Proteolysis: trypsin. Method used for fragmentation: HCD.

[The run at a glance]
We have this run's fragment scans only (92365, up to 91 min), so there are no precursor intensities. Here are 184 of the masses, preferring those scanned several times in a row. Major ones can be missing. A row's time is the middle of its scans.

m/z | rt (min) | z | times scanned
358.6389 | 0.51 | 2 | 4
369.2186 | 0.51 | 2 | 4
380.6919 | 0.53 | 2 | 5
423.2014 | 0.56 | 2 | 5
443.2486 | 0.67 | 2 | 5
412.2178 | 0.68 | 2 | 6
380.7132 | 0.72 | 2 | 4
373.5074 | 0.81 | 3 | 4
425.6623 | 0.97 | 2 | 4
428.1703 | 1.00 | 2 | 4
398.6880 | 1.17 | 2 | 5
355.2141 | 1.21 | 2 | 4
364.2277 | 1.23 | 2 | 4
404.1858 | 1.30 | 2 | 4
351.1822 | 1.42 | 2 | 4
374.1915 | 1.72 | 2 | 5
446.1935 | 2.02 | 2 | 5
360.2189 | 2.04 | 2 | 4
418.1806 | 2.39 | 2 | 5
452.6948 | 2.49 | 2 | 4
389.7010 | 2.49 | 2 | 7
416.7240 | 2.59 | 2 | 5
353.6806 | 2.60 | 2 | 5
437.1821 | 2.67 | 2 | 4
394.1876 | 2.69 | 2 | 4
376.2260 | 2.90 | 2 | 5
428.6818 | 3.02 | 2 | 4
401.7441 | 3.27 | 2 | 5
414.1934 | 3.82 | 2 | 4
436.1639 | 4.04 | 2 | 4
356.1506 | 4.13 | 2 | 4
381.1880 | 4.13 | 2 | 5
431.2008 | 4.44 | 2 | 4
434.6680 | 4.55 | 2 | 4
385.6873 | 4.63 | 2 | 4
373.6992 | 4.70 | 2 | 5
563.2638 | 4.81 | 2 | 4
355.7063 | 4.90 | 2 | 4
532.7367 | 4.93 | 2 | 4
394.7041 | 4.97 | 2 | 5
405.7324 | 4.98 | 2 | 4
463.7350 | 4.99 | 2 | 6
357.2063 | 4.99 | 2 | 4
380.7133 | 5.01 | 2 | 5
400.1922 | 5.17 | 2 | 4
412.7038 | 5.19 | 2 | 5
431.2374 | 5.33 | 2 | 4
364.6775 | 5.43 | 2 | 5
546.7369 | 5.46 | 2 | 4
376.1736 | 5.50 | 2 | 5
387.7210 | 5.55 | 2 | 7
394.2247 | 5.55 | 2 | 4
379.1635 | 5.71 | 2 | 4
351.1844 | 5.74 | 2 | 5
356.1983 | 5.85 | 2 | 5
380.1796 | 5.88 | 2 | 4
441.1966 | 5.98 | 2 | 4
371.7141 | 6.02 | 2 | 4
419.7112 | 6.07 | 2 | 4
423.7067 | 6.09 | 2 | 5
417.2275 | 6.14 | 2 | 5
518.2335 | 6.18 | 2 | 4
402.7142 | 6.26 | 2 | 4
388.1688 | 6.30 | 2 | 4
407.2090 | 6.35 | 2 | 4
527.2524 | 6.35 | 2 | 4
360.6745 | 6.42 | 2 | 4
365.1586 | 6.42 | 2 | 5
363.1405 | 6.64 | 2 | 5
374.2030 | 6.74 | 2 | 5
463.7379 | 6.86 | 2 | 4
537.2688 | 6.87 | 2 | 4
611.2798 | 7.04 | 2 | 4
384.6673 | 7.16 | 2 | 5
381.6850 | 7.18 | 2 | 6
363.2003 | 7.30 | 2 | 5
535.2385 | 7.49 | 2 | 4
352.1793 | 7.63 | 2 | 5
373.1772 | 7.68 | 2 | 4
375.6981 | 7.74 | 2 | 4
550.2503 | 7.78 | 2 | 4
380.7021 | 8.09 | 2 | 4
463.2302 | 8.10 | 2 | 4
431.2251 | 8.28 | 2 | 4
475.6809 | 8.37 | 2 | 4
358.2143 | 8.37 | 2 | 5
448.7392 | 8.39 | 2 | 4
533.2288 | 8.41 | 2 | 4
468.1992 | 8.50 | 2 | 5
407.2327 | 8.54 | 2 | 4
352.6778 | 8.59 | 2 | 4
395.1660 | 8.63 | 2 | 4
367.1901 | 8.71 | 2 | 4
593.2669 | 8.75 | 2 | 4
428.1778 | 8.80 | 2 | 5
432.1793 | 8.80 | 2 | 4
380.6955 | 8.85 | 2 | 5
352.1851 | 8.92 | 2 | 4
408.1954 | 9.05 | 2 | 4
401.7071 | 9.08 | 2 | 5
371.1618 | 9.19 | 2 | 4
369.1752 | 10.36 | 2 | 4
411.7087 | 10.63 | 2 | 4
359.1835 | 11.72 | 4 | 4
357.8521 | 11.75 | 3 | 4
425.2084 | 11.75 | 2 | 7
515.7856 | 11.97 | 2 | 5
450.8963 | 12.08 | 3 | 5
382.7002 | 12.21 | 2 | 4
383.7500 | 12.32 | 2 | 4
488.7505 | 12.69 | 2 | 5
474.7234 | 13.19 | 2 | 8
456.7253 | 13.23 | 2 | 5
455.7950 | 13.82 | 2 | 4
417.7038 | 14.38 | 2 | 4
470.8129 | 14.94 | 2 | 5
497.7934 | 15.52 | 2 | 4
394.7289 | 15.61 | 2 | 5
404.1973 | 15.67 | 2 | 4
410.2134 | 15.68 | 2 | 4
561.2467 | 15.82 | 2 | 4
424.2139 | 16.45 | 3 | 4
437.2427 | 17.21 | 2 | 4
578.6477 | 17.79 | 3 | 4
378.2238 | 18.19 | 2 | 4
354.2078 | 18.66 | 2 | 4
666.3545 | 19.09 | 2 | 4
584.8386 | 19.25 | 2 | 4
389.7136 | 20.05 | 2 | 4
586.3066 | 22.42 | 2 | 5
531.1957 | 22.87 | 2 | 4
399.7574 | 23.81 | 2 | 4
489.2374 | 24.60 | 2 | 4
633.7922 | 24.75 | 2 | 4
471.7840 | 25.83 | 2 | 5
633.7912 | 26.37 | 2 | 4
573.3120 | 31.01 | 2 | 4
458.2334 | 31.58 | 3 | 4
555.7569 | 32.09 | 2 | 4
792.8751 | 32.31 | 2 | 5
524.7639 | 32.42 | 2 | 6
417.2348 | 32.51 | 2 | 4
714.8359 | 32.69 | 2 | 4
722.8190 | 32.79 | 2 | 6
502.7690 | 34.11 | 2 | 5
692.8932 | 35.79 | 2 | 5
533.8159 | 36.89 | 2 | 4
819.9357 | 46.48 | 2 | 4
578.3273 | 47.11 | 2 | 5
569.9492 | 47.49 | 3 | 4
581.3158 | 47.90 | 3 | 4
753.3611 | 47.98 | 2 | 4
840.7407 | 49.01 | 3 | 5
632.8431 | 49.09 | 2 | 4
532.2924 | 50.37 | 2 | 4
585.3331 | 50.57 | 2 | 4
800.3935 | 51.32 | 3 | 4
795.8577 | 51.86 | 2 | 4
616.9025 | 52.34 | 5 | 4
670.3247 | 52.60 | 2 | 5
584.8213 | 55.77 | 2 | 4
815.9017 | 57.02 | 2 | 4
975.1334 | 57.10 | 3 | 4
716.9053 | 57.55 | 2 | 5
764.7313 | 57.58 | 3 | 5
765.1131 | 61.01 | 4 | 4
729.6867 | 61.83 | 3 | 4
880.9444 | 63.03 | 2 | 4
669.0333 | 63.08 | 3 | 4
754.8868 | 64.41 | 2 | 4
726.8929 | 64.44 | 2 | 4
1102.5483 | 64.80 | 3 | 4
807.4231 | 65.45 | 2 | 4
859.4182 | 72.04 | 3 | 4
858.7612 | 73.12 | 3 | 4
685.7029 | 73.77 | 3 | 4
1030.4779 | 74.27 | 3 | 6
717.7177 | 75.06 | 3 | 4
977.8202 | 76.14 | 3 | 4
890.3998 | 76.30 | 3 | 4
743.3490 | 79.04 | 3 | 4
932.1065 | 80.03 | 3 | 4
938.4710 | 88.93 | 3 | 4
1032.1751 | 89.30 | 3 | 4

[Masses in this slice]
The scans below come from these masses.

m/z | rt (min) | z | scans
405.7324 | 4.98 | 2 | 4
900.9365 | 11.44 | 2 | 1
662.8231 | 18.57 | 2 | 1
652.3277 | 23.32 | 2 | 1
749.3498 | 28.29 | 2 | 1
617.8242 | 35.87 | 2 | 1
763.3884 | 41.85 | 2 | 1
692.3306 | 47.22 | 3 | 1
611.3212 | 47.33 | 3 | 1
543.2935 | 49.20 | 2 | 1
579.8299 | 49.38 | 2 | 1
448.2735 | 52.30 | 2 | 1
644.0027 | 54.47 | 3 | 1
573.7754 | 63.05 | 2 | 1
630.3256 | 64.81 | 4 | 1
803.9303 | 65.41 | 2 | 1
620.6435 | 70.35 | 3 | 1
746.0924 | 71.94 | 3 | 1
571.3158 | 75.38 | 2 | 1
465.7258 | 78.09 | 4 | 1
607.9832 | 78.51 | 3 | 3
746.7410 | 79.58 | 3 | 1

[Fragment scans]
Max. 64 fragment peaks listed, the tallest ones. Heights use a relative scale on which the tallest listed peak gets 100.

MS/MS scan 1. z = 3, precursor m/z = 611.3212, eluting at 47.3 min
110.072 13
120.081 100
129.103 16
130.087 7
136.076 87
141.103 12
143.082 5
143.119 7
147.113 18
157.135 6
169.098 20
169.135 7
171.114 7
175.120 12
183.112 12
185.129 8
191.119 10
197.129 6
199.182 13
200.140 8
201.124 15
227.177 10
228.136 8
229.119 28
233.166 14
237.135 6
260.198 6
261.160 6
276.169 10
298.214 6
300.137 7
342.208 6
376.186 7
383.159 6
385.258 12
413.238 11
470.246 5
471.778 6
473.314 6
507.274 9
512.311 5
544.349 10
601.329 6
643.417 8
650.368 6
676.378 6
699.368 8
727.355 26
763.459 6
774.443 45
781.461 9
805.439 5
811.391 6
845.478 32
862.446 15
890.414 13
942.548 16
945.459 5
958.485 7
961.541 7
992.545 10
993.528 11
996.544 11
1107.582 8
Fragment ions:
147.113 y1
473.314 y4
544.349 y5
643.417 y6
942.548 y9
471.778 y9 2+
237.135 b2
507.274 b6
727.355 b8
890.414 b9
129.103 y1-H2O
130.087 y1-NH3
300.137 internal-PAM
470.246 internal-PAMVA
110.072 immonium H
136.076 immonium Y
What it could be:
* HVGVGGYGYPAMVALNVK | firm, 99%

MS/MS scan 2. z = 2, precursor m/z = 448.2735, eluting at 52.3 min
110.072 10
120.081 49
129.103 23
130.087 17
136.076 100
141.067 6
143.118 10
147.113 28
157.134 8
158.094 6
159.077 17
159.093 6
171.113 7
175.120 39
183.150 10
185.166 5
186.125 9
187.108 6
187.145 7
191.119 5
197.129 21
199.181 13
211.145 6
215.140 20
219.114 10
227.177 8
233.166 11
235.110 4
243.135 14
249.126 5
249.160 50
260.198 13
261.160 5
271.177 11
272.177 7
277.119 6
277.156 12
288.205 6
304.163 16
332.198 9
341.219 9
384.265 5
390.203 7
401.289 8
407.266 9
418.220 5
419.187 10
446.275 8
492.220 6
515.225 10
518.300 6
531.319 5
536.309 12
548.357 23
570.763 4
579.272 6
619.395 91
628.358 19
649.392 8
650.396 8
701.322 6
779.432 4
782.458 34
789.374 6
Fragment ions:
175.120 y1
288.205 y2
401.289 y3
548.357 y4
619.395 y5
782.458 y6
277.156 b2
158.094 y1-NH3
271.177 y2-NH3
384.265 y3-NH3
249.160 a2
191.119 internal-AF-CO
199.181 internal-LL-CO
219.114 internal-AF
227.177 internal-LL
233.166 internal-FL-CO
235.110 internal-YA
261.160 internal-FL
332.198 internal-AFL
120.081 immonium F
136.076 immonium Y
What it could be:
* LYAFLLR | firm, 98%

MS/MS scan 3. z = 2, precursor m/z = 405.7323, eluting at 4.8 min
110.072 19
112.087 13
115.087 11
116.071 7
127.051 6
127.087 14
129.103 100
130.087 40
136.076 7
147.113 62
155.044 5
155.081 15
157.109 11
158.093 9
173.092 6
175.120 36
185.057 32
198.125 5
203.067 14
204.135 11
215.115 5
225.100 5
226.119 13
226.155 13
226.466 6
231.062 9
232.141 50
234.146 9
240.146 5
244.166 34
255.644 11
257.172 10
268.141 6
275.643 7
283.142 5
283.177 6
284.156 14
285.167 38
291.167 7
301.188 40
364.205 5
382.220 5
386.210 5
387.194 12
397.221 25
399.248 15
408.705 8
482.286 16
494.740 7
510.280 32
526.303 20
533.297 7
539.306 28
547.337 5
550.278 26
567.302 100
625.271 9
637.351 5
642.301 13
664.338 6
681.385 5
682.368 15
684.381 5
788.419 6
Fragment ions:
147.113 y1
244.166 y2
301.188 y3
526.303 y5
285.167 b2
382.220 b3
510.280 b4
255.644 b4 2+
567.302 b5
284.156 b5 2+
129.103 y1-H2O
130.087 y1-NH3
226.155 y2-H2O
283.177 y3-H2O
268.141 b2-NH3
550.278 b5-NH3
275.643 b5-NH3 2+
257.172 a2
482.286 a4
539.306 a5
397.221 precursor-NH3 2+
127.087 internal-GP-CO
155.081 internal-GP
198.125 internal-QP-CO
226.119 internal-QP
283.142 internal-PQG
112.087 immonium R-NH3
What it could be:
* RQPQGPK | good, 95%

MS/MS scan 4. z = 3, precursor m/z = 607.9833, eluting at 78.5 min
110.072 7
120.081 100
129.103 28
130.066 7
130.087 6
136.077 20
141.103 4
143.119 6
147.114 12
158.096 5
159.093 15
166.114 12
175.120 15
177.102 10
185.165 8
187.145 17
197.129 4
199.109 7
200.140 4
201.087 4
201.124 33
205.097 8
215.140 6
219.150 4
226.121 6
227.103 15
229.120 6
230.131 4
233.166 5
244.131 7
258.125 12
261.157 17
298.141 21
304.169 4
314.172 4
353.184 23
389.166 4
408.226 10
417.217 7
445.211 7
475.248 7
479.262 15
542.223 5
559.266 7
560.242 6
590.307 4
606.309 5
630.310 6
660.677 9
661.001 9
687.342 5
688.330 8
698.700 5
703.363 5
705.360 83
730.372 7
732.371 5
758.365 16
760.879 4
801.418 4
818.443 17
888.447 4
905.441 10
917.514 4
Fragment ions:
147.114 y1
261.157 y2
408.226 y3
479.262 y4
705.360 y6
353.184 y6 2+
818.443 y7
917.514 y8
258.125 b2
389.166 b3
630.310 b6
758.365 b8
905.441 b9
129.103 y1-H2O
130.087 y1-NH3
244.131 y2-NH3
688.330 y6-NH3
801.418 y7-NH3
230.131 a2
730.372 a8
177.102 internal-GF-CO
199.109 internal-PE-CO
201.087 internal-EA
205.097 internal-GF
227.103 internal-PE
298.141 internal-PEA
304.169 internal-GFV
445.211 internal-PEAF
120.081 immonium F
159.093 immonium W
What it could be:
* WAMLGAAGFVIPEAFNK | firm, 99%

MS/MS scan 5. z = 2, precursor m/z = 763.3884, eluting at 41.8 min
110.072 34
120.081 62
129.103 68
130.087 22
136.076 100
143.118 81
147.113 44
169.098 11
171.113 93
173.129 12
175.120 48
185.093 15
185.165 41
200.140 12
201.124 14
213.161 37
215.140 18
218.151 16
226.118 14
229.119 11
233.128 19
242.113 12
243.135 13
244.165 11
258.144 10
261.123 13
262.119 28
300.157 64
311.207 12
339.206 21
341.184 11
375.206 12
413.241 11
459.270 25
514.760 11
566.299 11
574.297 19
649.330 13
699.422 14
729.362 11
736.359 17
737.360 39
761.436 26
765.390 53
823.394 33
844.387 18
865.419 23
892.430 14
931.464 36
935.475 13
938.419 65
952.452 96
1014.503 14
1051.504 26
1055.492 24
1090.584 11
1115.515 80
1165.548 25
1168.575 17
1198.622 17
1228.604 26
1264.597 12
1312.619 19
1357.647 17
Fragment ions:
175.120 y1
649.330 y6
736.359 y7
823.394 y8
938.419 y9
1051.504 y10
1165.548 y11
1312.619 y12
213.161 b2
185.165 a2
375.206 internal-LFN
120.081 immonium F
737.360 y7 M+1
What it could be:
* VLFNIDSSASTTNR as its M+1 isotope | firm, 99%

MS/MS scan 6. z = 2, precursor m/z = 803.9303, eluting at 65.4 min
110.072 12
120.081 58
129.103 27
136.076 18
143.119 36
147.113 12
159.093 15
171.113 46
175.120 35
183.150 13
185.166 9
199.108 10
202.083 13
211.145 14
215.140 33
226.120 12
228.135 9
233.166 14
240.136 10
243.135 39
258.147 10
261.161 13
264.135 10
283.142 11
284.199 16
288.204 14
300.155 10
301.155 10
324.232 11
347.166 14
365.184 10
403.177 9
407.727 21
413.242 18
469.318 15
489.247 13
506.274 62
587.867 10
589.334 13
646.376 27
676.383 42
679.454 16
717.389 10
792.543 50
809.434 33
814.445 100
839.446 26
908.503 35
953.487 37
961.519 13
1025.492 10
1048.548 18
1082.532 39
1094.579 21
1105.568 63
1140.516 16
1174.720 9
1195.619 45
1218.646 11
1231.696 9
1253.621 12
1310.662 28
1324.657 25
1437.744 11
Fragment ions:
147.113 y1
243.135 b2
129.103 y1-H2O
1231.696 y11-H2O
215.140 a2
136.076 immonium Y
What it could be:
* LEDTELIYGIVVDK | tentative, 60%

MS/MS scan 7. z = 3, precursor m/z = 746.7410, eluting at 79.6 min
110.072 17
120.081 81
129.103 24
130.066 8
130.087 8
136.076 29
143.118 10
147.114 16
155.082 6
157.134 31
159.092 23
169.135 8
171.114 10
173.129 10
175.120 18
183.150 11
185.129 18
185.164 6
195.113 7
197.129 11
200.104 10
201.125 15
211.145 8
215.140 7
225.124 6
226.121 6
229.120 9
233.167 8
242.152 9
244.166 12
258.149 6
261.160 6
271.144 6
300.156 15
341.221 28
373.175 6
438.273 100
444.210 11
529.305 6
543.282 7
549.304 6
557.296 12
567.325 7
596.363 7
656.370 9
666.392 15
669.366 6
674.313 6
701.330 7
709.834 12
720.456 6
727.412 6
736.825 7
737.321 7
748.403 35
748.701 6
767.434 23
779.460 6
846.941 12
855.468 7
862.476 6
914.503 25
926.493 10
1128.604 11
Fragment ions:
147.114 y1
244.166 y2
341.221 y3
171.114 y3 2+
438.273 y4
567.325 y5
666.392 y6
767.434 y7
914.503 y8
1128.604 y10
185.129 b2
300.156 b3
444.210 b5
557.296 b6
656.370 b7
727.412 b8
855.468 b9
926.493 b10
129.103 y1-H2O
130.087 y1-NH3
549.304 y5-H2O
157.134 a2
529.305 a6
173.129 internal-TV-CO
195.113 internal-PP
200.104 internal-AQ
201.125 internal-TV
229.120 internal-LD
271.144 internal-AQA
373.175 internal-LDSG
120.081 immonium F
What it could be:
* ALDSGIVAQAALDVFTVEPPPK | firm, 99%

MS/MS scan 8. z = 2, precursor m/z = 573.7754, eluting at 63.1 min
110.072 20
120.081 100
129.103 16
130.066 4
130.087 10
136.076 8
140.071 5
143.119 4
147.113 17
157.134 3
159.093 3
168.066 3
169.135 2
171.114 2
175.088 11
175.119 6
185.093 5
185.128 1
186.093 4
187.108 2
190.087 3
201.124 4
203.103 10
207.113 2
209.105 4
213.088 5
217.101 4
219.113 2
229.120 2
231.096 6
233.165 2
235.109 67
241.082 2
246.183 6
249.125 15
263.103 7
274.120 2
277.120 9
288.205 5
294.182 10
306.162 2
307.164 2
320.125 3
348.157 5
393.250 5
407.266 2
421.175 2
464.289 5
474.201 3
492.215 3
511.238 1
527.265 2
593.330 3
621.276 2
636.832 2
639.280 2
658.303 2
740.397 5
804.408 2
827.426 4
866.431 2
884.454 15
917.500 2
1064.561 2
Fragment ions:
147.113 y1
246.183 y2
393.250 y3
464.289 y4
593.330 y5
740.397 y6
827.426 y7
884.454 y8
263.103 b2
320.125 b3
129.103 y1-H2O
130.087 y1-NH3
235.109 a2
219.113 internal-AF
249.125 internal-FE-CO
277.120 internal-FE
348.157 internal-FEA
421.175 internal-GSFE
120.081 immonium F
What it could be:
* DFGSFEAFVK | firm, 99%

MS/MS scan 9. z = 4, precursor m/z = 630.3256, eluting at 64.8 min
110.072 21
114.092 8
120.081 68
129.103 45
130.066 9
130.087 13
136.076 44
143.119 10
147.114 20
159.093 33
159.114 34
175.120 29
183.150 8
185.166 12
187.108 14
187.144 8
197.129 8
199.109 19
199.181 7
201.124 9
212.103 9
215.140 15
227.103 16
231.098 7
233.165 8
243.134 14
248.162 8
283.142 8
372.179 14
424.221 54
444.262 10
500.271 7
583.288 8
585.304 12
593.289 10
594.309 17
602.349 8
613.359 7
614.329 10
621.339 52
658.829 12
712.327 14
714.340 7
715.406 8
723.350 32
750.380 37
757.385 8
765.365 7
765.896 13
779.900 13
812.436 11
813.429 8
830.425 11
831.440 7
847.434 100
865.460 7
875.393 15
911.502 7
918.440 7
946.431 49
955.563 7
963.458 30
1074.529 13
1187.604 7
Fragment ions:
175.120 y1
621.339 y5
750.380 y6
847.434 y7
424.221 y7 2+
583.288 b5
712.327 b6
875.393 b7
946.431 b8
1074.529 b9
1187.604 b10
594.309 b10 2+
658.829 b11 2+
723.350 b12 2+
779.900 b13 2+
283.142 b5-H2O 2+
585.304 b10-H2O 2+
714.340 b12-H2O 2+
918.440 a8
197.129 internal-PV
199.109 internal-PE-CO
215.140 internal-LE-CO
227.103 internal-PE
243.134 internal-LE
372.179 internal-LEE
500.271 internal-KLEE
120.081 immonium F
136.076 immonium Y
What it could be:
* RPVDDEYAKLEEILPEGFLER | firm, 99%

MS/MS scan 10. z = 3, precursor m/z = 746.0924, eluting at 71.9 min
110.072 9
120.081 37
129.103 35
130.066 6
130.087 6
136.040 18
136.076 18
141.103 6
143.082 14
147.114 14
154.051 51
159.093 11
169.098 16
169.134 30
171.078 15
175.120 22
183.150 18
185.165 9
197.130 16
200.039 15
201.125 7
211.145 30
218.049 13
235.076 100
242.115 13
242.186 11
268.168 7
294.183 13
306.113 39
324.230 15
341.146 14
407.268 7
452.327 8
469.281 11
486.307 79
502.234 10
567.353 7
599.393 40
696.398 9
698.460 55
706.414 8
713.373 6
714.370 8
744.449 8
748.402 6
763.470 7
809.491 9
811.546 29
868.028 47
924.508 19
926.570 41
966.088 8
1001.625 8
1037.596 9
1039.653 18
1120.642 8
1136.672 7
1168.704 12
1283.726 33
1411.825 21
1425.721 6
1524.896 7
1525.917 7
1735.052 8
Fragment ions:
175.120 y1
486.307 y4
599.393 y5
698.460 y6
811.546 y7
926.570 y8
1039.653 y9
1168.704 y10
1283.726 y11
1411.825 y12
706.414 y12 2+
1524.896 y13
1735.052 y15
868.028 y15 2+
502.234 b5
1425.721 b13
713.373 b13 2+
924.508 b17 2+
469.281 y4-NH3
324.230 internal-PLL
452.327 internal-PLLK
567.353 internal-PLLKD
696.398 internal-PLLKDE
What it could be:
* MATPTPLLKDELDIVIPTIR | firm, 99%

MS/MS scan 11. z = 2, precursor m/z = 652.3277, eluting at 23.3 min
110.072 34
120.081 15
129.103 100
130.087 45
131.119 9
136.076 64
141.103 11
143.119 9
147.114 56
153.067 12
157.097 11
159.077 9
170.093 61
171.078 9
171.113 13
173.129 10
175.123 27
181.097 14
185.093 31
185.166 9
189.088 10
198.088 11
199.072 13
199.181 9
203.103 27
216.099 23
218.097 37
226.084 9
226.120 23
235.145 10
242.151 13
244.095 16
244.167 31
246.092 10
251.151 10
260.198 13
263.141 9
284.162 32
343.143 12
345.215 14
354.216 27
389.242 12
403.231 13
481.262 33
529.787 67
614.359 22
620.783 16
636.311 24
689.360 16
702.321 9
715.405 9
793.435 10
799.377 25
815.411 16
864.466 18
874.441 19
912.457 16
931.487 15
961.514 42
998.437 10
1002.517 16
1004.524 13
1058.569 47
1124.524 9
Fragment ions:
147.114 y1
260.198 y2
864.466 y7
961.514 y8
481.262 y8 2+
1058.569 y9
529.787 y9 2+
246.092 b2
343.143 b3
129.103 y1-H2O
130.087 y1-NH3
218.097 a2
636.311 internal-PPANQQ
702.321 internal-PANQQY
136.076 immonium Y
What it could be:
* NMPPANQQYIK | firm, 99%

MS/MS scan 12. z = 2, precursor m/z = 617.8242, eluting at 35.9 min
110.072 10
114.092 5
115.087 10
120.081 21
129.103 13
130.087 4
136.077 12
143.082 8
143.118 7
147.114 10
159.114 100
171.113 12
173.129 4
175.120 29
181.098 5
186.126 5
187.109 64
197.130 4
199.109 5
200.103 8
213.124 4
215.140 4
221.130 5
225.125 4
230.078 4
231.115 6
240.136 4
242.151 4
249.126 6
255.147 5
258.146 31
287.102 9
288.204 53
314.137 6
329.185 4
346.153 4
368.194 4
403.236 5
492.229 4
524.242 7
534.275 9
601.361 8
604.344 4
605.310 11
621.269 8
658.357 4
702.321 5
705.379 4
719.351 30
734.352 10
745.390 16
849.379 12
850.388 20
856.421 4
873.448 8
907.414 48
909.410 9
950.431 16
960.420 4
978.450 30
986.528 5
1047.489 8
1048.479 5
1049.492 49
Fragment ions:
175.120 y1
288.204 y2
658.357 y6
745.390 y7
873.448 y8
986.528 y9
249.126 b2
856.421 y8-NH3
231.115 b2-H2O
221.130 a2
120.081 immonium F
What it could be:
* FTLQSGSPELR | firm, 99%
Another precursor seems to contribute: SVAAGMNAMDLR (2+), giving b2 187.109, b3 258.146, b4 329.185, y3 403.236, y4 534.275, y5 605.310, y6 719.351, y8 907.414, y9 978.450, y10 1049.492

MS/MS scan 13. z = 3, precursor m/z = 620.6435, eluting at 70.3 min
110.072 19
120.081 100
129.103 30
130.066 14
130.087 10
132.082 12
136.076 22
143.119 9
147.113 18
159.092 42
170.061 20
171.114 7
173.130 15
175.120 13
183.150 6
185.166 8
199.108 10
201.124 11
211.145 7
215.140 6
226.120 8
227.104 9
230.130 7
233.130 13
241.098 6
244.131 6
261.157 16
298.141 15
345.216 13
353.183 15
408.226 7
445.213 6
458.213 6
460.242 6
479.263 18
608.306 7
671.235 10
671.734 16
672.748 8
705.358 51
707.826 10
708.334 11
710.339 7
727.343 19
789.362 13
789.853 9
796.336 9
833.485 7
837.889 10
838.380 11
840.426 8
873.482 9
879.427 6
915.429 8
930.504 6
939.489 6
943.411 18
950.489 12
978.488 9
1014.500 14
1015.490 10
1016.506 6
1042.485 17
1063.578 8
Fragment ions: no ion series assigned
What it could be: no peptide assigned

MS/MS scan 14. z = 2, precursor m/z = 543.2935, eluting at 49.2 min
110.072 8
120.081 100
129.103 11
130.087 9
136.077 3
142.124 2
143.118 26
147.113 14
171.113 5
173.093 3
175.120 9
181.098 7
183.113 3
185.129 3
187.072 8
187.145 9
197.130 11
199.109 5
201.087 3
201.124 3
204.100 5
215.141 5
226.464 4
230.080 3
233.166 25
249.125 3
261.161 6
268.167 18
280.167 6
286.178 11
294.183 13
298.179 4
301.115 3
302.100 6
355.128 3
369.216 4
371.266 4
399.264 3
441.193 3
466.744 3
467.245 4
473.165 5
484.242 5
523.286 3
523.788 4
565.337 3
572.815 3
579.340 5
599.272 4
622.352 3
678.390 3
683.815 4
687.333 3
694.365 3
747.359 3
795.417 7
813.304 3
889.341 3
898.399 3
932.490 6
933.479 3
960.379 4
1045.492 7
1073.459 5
Fragment ions: no ion series assigned
What it could be: no peptide assigned

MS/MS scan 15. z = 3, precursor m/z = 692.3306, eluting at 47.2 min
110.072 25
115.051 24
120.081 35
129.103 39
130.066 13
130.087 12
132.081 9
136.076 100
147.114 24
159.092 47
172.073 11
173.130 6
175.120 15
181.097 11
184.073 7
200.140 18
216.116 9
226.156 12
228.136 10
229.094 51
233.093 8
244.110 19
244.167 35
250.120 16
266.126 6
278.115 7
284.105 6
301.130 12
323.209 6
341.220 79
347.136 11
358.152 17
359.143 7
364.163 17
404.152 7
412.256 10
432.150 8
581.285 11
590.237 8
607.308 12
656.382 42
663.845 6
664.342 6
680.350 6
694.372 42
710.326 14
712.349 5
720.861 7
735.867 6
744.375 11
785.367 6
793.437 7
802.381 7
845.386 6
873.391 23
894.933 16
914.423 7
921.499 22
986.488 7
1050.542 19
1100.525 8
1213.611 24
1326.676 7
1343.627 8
Fragment ions:
147.114 y1
244.167 y2
341.220 y3
412.256 y4
656.382 y6
793.437 y7
921.499 y9
1050.542 y10
1213.611 y11
607.308 y11 2+
1326.676 y12
663.845 y12 2+
720.861 y13 2+
115.051 b2
229.094 b3
129.103 y1-H2O
130.087 y1-NH3
226.156 y2-H2O
323.209 y3-H2O
712.349 y13-NH3 2+
432.150 b5-NH3
172.073 internal-GN
200.140 internal-NL-CO
216.116 internal-GW-CO
228.136 internal-NL
244.110 internal-GW
250.120 internal-NY-CO
266.126 internal-GAH
278.115 internal-NY
301.130 internal-WN
358.152 internal-GWN
110.072 immonium H
120.081 immonium F
136.076 immonium Y
159.092 immonium W
664.342 y12 2+ M+1
What it could be:
* GGNYGWNLYEGAHPFAPPK | firm, 99%

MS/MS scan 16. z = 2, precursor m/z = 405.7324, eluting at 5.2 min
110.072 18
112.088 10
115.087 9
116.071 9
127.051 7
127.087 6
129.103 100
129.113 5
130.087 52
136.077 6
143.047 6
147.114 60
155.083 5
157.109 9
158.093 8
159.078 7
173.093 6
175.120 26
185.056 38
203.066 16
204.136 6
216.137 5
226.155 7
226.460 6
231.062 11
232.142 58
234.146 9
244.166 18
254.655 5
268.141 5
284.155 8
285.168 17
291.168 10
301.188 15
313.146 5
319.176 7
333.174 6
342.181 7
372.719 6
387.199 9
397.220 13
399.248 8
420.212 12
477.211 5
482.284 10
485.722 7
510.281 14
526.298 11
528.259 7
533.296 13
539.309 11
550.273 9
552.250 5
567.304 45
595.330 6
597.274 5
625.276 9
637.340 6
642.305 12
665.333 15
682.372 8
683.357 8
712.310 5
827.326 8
The same precursor as scan 3 and at about the same time. The peaks in common include that scan's b2, b4, b5, b5 2+, y1, y2, y3 and y5.
Fragment ions:
147.114 y1
244.166 y2
301.188 y3
526.298 y5
285.168 b2
510.281 b4
567.304 b5
284.155 b5 2+
129.103 y1-H2O
130.087 y1-NH3
226.155 y2-H2O
637.340 y6-NH3
268.141 b2-NH3
550.273 b5-NH3
129.113 a1
482.284 a4
539.309 a5
397.220 precursor-NH3 2+
112.088 immonium R-NH3
What it could be:
* RQPQGPK | good, 90%

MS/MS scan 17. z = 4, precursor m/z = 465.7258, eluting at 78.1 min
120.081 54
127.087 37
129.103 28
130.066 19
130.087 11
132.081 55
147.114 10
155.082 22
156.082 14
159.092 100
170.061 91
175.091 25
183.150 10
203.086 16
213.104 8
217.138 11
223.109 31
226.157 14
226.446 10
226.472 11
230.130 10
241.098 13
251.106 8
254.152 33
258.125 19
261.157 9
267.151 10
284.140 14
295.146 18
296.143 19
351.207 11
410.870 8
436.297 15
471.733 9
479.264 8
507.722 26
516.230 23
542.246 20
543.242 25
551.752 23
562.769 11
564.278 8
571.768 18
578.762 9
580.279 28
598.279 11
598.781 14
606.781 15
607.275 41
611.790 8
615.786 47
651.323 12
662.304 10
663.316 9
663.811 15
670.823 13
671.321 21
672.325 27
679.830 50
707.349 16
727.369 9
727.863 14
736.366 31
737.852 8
Relative to scan 4, this peptide measures about 37.95 Da heavier. Recurring here: that scan's b2, y1, y2 and y4.
Fragment ions:
147.114 y1
261.157 y2
479.264 y4
580.279 y10 2+
651.323 y12 2+
679.830 y13 2+
736.366 y14 2+
258.125 b2
129.103 y1-H2O
130.087 y1-NH3
571.768 y10-NH3 2+
670.823 y13-H2O 2+
671.321 y13-NH3 2+
727.369 y14-H2O 2+
727.863 y14-NH3 2+
230.130 a2
175.091 internal-AM-CO
203.086 internal-AM
120.081 immonium F
159.092 immonium W
What it could be:
* WAMLGAAGFVIPEAFNK + a calcium ion in place of two protons (+37.947 Da) (site open) | good, 90%

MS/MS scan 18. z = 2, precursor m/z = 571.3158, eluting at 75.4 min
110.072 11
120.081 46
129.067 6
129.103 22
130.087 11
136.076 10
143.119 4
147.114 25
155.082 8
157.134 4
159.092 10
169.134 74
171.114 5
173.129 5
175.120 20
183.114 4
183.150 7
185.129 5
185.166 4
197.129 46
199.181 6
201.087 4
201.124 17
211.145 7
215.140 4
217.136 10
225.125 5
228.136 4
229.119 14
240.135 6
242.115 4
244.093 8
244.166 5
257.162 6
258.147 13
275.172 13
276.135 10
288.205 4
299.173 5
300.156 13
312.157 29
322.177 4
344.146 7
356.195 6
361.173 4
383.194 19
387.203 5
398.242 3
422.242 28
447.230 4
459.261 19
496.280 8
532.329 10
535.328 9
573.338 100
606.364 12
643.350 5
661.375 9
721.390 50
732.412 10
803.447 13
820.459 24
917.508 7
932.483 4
Fragment ions:
147.114 y1
275.172 y2
422.242 y3
535.328 y4
606.364 y5
721.390 y6
820.459 y7
917.508 y8
459.261 y8 2+
225.125 b2
322.177 b3
129.103 y1-H2O
130.087 y1-NH3
257.162 y2-H2O
258.147 y2-NH3
197.129 a2
300.156 internal-DAI
312.157 internal-PVD
383.194 internal-PVDA
496.280 internal-PVDAI
643.350 internal-PVDAIF
120.081 immonium F
What it could be:
* [Gln->pyro-Glu]-QIPVDAIFQK | firm, 99%

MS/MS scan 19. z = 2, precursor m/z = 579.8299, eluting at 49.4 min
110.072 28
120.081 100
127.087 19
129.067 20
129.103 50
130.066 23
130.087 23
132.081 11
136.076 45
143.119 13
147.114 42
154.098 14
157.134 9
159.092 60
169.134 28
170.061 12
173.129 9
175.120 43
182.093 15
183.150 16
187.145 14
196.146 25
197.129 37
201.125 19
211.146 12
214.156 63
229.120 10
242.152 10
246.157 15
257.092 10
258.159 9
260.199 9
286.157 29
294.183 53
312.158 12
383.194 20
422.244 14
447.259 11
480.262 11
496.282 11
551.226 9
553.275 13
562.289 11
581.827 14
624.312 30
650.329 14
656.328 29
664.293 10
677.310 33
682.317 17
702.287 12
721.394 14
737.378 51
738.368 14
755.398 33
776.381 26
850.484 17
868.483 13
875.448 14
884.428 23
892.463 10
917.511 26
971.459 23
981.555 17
Relative to scan 18, this peptide measures about 17.03 Da heavier. Shared peaks include that scan's y1, y3, y6 and y8. Shifted by that mass: that scan's b2 to 242.152.
Fragment ions:
147.114 y1
422.244 y3
721.394 y6
917.511 y8
242.152 b2
129.103 y1-H2O
130.087 y1-NH3
214.156 a2
312.158 internal-PVD
383.194 internal-PVDA
496.282 internal-PVDAI
120.081 immonium F
What it could be:
* QIPVDAIFQK | good, 85%

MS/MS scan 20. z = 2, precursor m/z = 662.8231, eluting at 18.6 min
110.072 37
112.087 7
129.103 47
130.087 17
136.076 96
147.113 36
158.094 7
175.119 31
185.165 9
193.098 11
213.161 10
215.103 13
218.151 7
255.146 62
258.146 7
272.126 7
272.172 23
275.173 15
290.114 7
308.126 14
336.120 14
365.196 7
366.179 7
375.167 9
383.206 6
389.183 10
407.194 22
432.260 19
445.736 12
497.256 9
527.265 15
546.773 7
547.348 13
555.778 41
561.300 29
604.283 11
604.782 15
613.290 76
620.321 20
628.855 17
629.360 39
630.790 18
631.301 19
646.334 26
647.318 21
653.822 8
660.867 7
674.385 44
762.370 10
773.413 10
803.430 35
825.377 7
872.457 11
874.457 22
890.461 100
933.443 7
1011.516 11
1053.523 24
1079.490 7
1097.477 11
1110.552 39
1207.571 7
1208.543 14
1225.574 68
Fragment ions:
147.113 y1
432.260 y3
561.300 y4
674.385 y5
803.430 y6
890.461 y7
445.736 y7 2+
1053.523 y8
527.265 y8 2+
1110.552 y9
555.778 y9 2+
1225.574 y10
613.290 y10 2+
215.103 b2
272.126 b3
129.103 y1-H2O
130.087 y1-NH3
258.146 y2-H2O
872.457 y7-H2O
546.773 y9-H2O 2+
1207.571 y10-H2O
1208.543 y10-NH3
604.283 y10-H2O 2+
604.782 y10-NH3 2+
653.822 precursor-H2O 2+
290.114 internal-GYS-H2O
308.126 internal-GYS
336.120 internal-N[Deamidated]GY
112.087 immonium R-NH3
136.076 immonium Y
What it could be:
* VN[Deamidated]GYSEIEREK | firm, 99%

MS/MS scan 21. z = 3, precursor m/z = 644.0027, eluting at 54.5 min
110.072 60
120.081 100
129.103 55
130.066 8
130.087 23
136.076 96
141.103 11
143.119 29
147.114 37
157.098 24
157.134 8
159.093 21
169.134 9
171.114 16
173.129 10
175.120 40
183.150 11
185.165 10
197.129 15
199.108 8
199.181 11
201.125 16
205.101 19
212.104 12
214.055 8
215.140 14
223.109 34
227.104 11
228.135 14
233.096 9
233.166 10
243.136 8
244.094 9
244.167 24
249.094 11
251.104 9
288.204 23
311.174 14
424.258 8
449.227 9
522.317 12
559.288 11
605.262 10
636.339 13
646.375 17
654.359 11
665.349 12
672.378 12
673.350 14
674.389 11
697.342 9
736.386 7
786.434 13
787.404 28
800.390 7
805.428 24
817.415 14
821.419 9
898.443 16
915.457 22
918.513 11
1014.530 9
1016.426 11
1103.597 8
Fragment ions:
147.114 y1
244.167 y2
559.288 y5
672.378 y6
787.404 y7
915.457 y8
1014.530 y9
212.104 b2
311.174 b3
424.258 b4
817.415 b7
129.103 y1-H2O
130.087 y1-NH3
654.359 y6-H2O
898.443 y8-NH3
449.227 y8-H2O 2+
636.339 b6-H2O
800.390 b7-NH3
136.076 immonium Y
What it could be:
* NPVLTEYVVQDLNSNPK | firm, 99%

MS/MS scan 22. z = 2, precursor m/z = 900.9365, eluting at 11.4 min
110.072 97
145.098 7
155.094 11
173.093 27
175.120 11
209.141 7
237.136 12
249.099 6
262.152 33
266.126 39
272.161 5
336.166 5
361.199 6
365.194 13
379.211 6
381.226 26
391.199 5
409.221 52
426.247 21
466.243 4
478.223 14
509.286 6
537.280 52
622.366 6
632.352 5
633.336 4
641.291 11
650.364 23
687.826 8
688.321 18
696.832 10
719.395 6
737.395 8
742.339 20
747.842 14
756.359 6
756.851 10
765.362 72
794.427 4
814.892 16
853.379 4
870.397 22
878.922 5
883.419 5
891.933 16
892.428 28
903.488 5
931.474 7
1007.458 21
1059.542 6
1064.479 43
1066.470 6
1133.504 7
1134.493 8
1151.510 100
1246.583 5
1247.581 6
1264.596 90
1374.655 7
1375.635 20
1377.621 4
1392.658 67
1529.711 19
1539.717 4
Fragment ions:
175.120 y1
262.152 y2
391.199 y3
478.223 y4
641.291 y5
742.339 y6
870.397 y7
1007.458 y8
1064.479 y9
1151.510 y10
1264.596 y11
1392.658 y12
696.832 y12 2+
1529.711 y13
765.362 y13 2+
814.892 y14 2+
173.093 b2
272.161 b3
409.221 b4
537.280 b5
650.364 b6
737.395 b7
931.474 b9
466.243 b9 2+
1059.542 b10
1539.717 b14
853.379 y7-NH3
1133.504 y10-H2O
1134.493 y10-NH3
1246.583 y11-H2O
1247.581 y11-NH3
1374.655 y12-H2O
1375.635 y12-NH3
687.826 y12-H2O 2+
688.321 y12-NH3 2+
756.359 y13-H2O 2+
756.851 y13-NH3 2+
632.352 b6-H2O
633.336 b6-NH3
145.098 a2
381.226 a4
509.286 a5
622.366 a6
903.488 a9
891.933 precursor-H2O 2+
892.428 precursor-NH3 2+
209.141 internal-VH-CO
237.136 internal-VH
266.126 internal-HQ
365.194 internal-VHQ
379.211 internal-HQL
110.072 immonium H
What it could be:
* TAVHQLSGHQTYSESR | firm, 99%

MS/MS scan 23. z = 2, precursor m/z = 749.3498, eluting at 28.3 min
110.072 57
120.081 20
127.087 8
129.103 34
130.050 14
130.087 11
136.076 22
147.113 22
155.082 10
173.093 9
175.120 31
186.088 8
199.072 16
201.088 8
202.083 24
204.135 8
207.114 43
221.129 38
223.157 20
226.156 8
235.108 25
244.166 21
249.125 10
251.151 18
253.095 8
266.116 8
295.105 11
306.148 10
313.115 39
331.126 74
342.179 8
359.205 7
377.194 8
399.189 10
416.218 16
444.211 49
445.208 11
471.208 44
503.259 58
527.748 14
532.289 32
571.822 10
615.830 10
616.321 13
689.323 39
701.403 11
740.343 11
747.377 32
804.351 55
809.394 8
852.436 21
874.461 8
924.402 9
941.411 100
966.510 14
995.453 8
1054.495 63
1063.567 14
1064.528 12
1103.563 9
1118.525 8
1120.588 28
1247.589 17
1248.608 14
Fragment ions:
175.120 y1
359.205 y3
503.259 y5
689.323 y7
804.351 y8
941.411 y9
471.208 y9 2+
1054.495 y10
527.748 y10 2+
130.050 b1
331.126 b3
444.211 b4
995.453 b9
342.179 y3-NH3
199.072 b2-H2O
313.115 b3-H2O
416.218 a4
740.343 precursor-H2O 2+
202.083 internal-SN
223.157 internal-IH-CO
251.151 internal-IH
253.095 internal-HD
110.072 immonium H
What it could be:
* [Acetyl]-SSNIIHDADGSPSR | firm, 99%

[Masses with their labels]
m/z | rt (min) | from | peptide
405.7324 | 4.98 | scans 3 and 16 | RQPQGPK
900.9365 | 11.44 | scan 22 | TAVHQLSGHQTYSESR
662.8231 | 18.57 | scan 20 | VN[Deamidated]GYSEIEREK
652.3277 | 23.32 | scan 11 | NMPPANQQYIK
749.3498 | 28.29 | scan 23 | [Acetyl]-SSNIIHDADGSPSR
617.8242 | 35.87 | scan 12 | FTLQSGSPELR
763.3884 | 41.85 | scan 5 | VLFNIDSSASTTNR as its M+1 isotope
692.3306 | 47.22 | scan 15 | GGNYGWNLYEGAHPFAPPK
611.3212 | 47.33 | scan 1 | HVGVGGYGYPAMVALNVK
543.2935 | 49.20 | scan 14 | unknown
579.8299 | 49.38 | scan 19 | QIPVDAIFQK
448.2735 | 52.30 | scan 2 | LYAFLLR
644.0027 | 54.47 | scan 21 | NPVLTEYVVQDLNSNPK
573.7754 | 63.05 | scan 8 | DFGSFEAFVK
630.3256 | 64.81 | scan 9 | RPVDDEYAKLEEILPEGFLER
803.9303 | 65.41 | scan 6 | LEDTELIYGIVVDK (uncertain)
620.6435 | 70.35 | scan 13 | unknown
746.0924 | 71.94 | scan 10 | MATPTPLLKDELDIVIPTIR
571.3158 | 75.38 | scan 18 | [Gln->pyro-Glu]-QIPVDAIFQK
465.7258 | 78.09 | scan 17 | WAMLGAAGFVIPEAFNK and a calcium ion in place of two protons (+37.947 Da), position not fixed by the fragments
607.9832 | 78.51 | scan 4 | WAMLGAAGFVIPEAFNK
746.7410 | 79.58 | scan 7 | ALDSGIVAQAALDVFTVEPPPK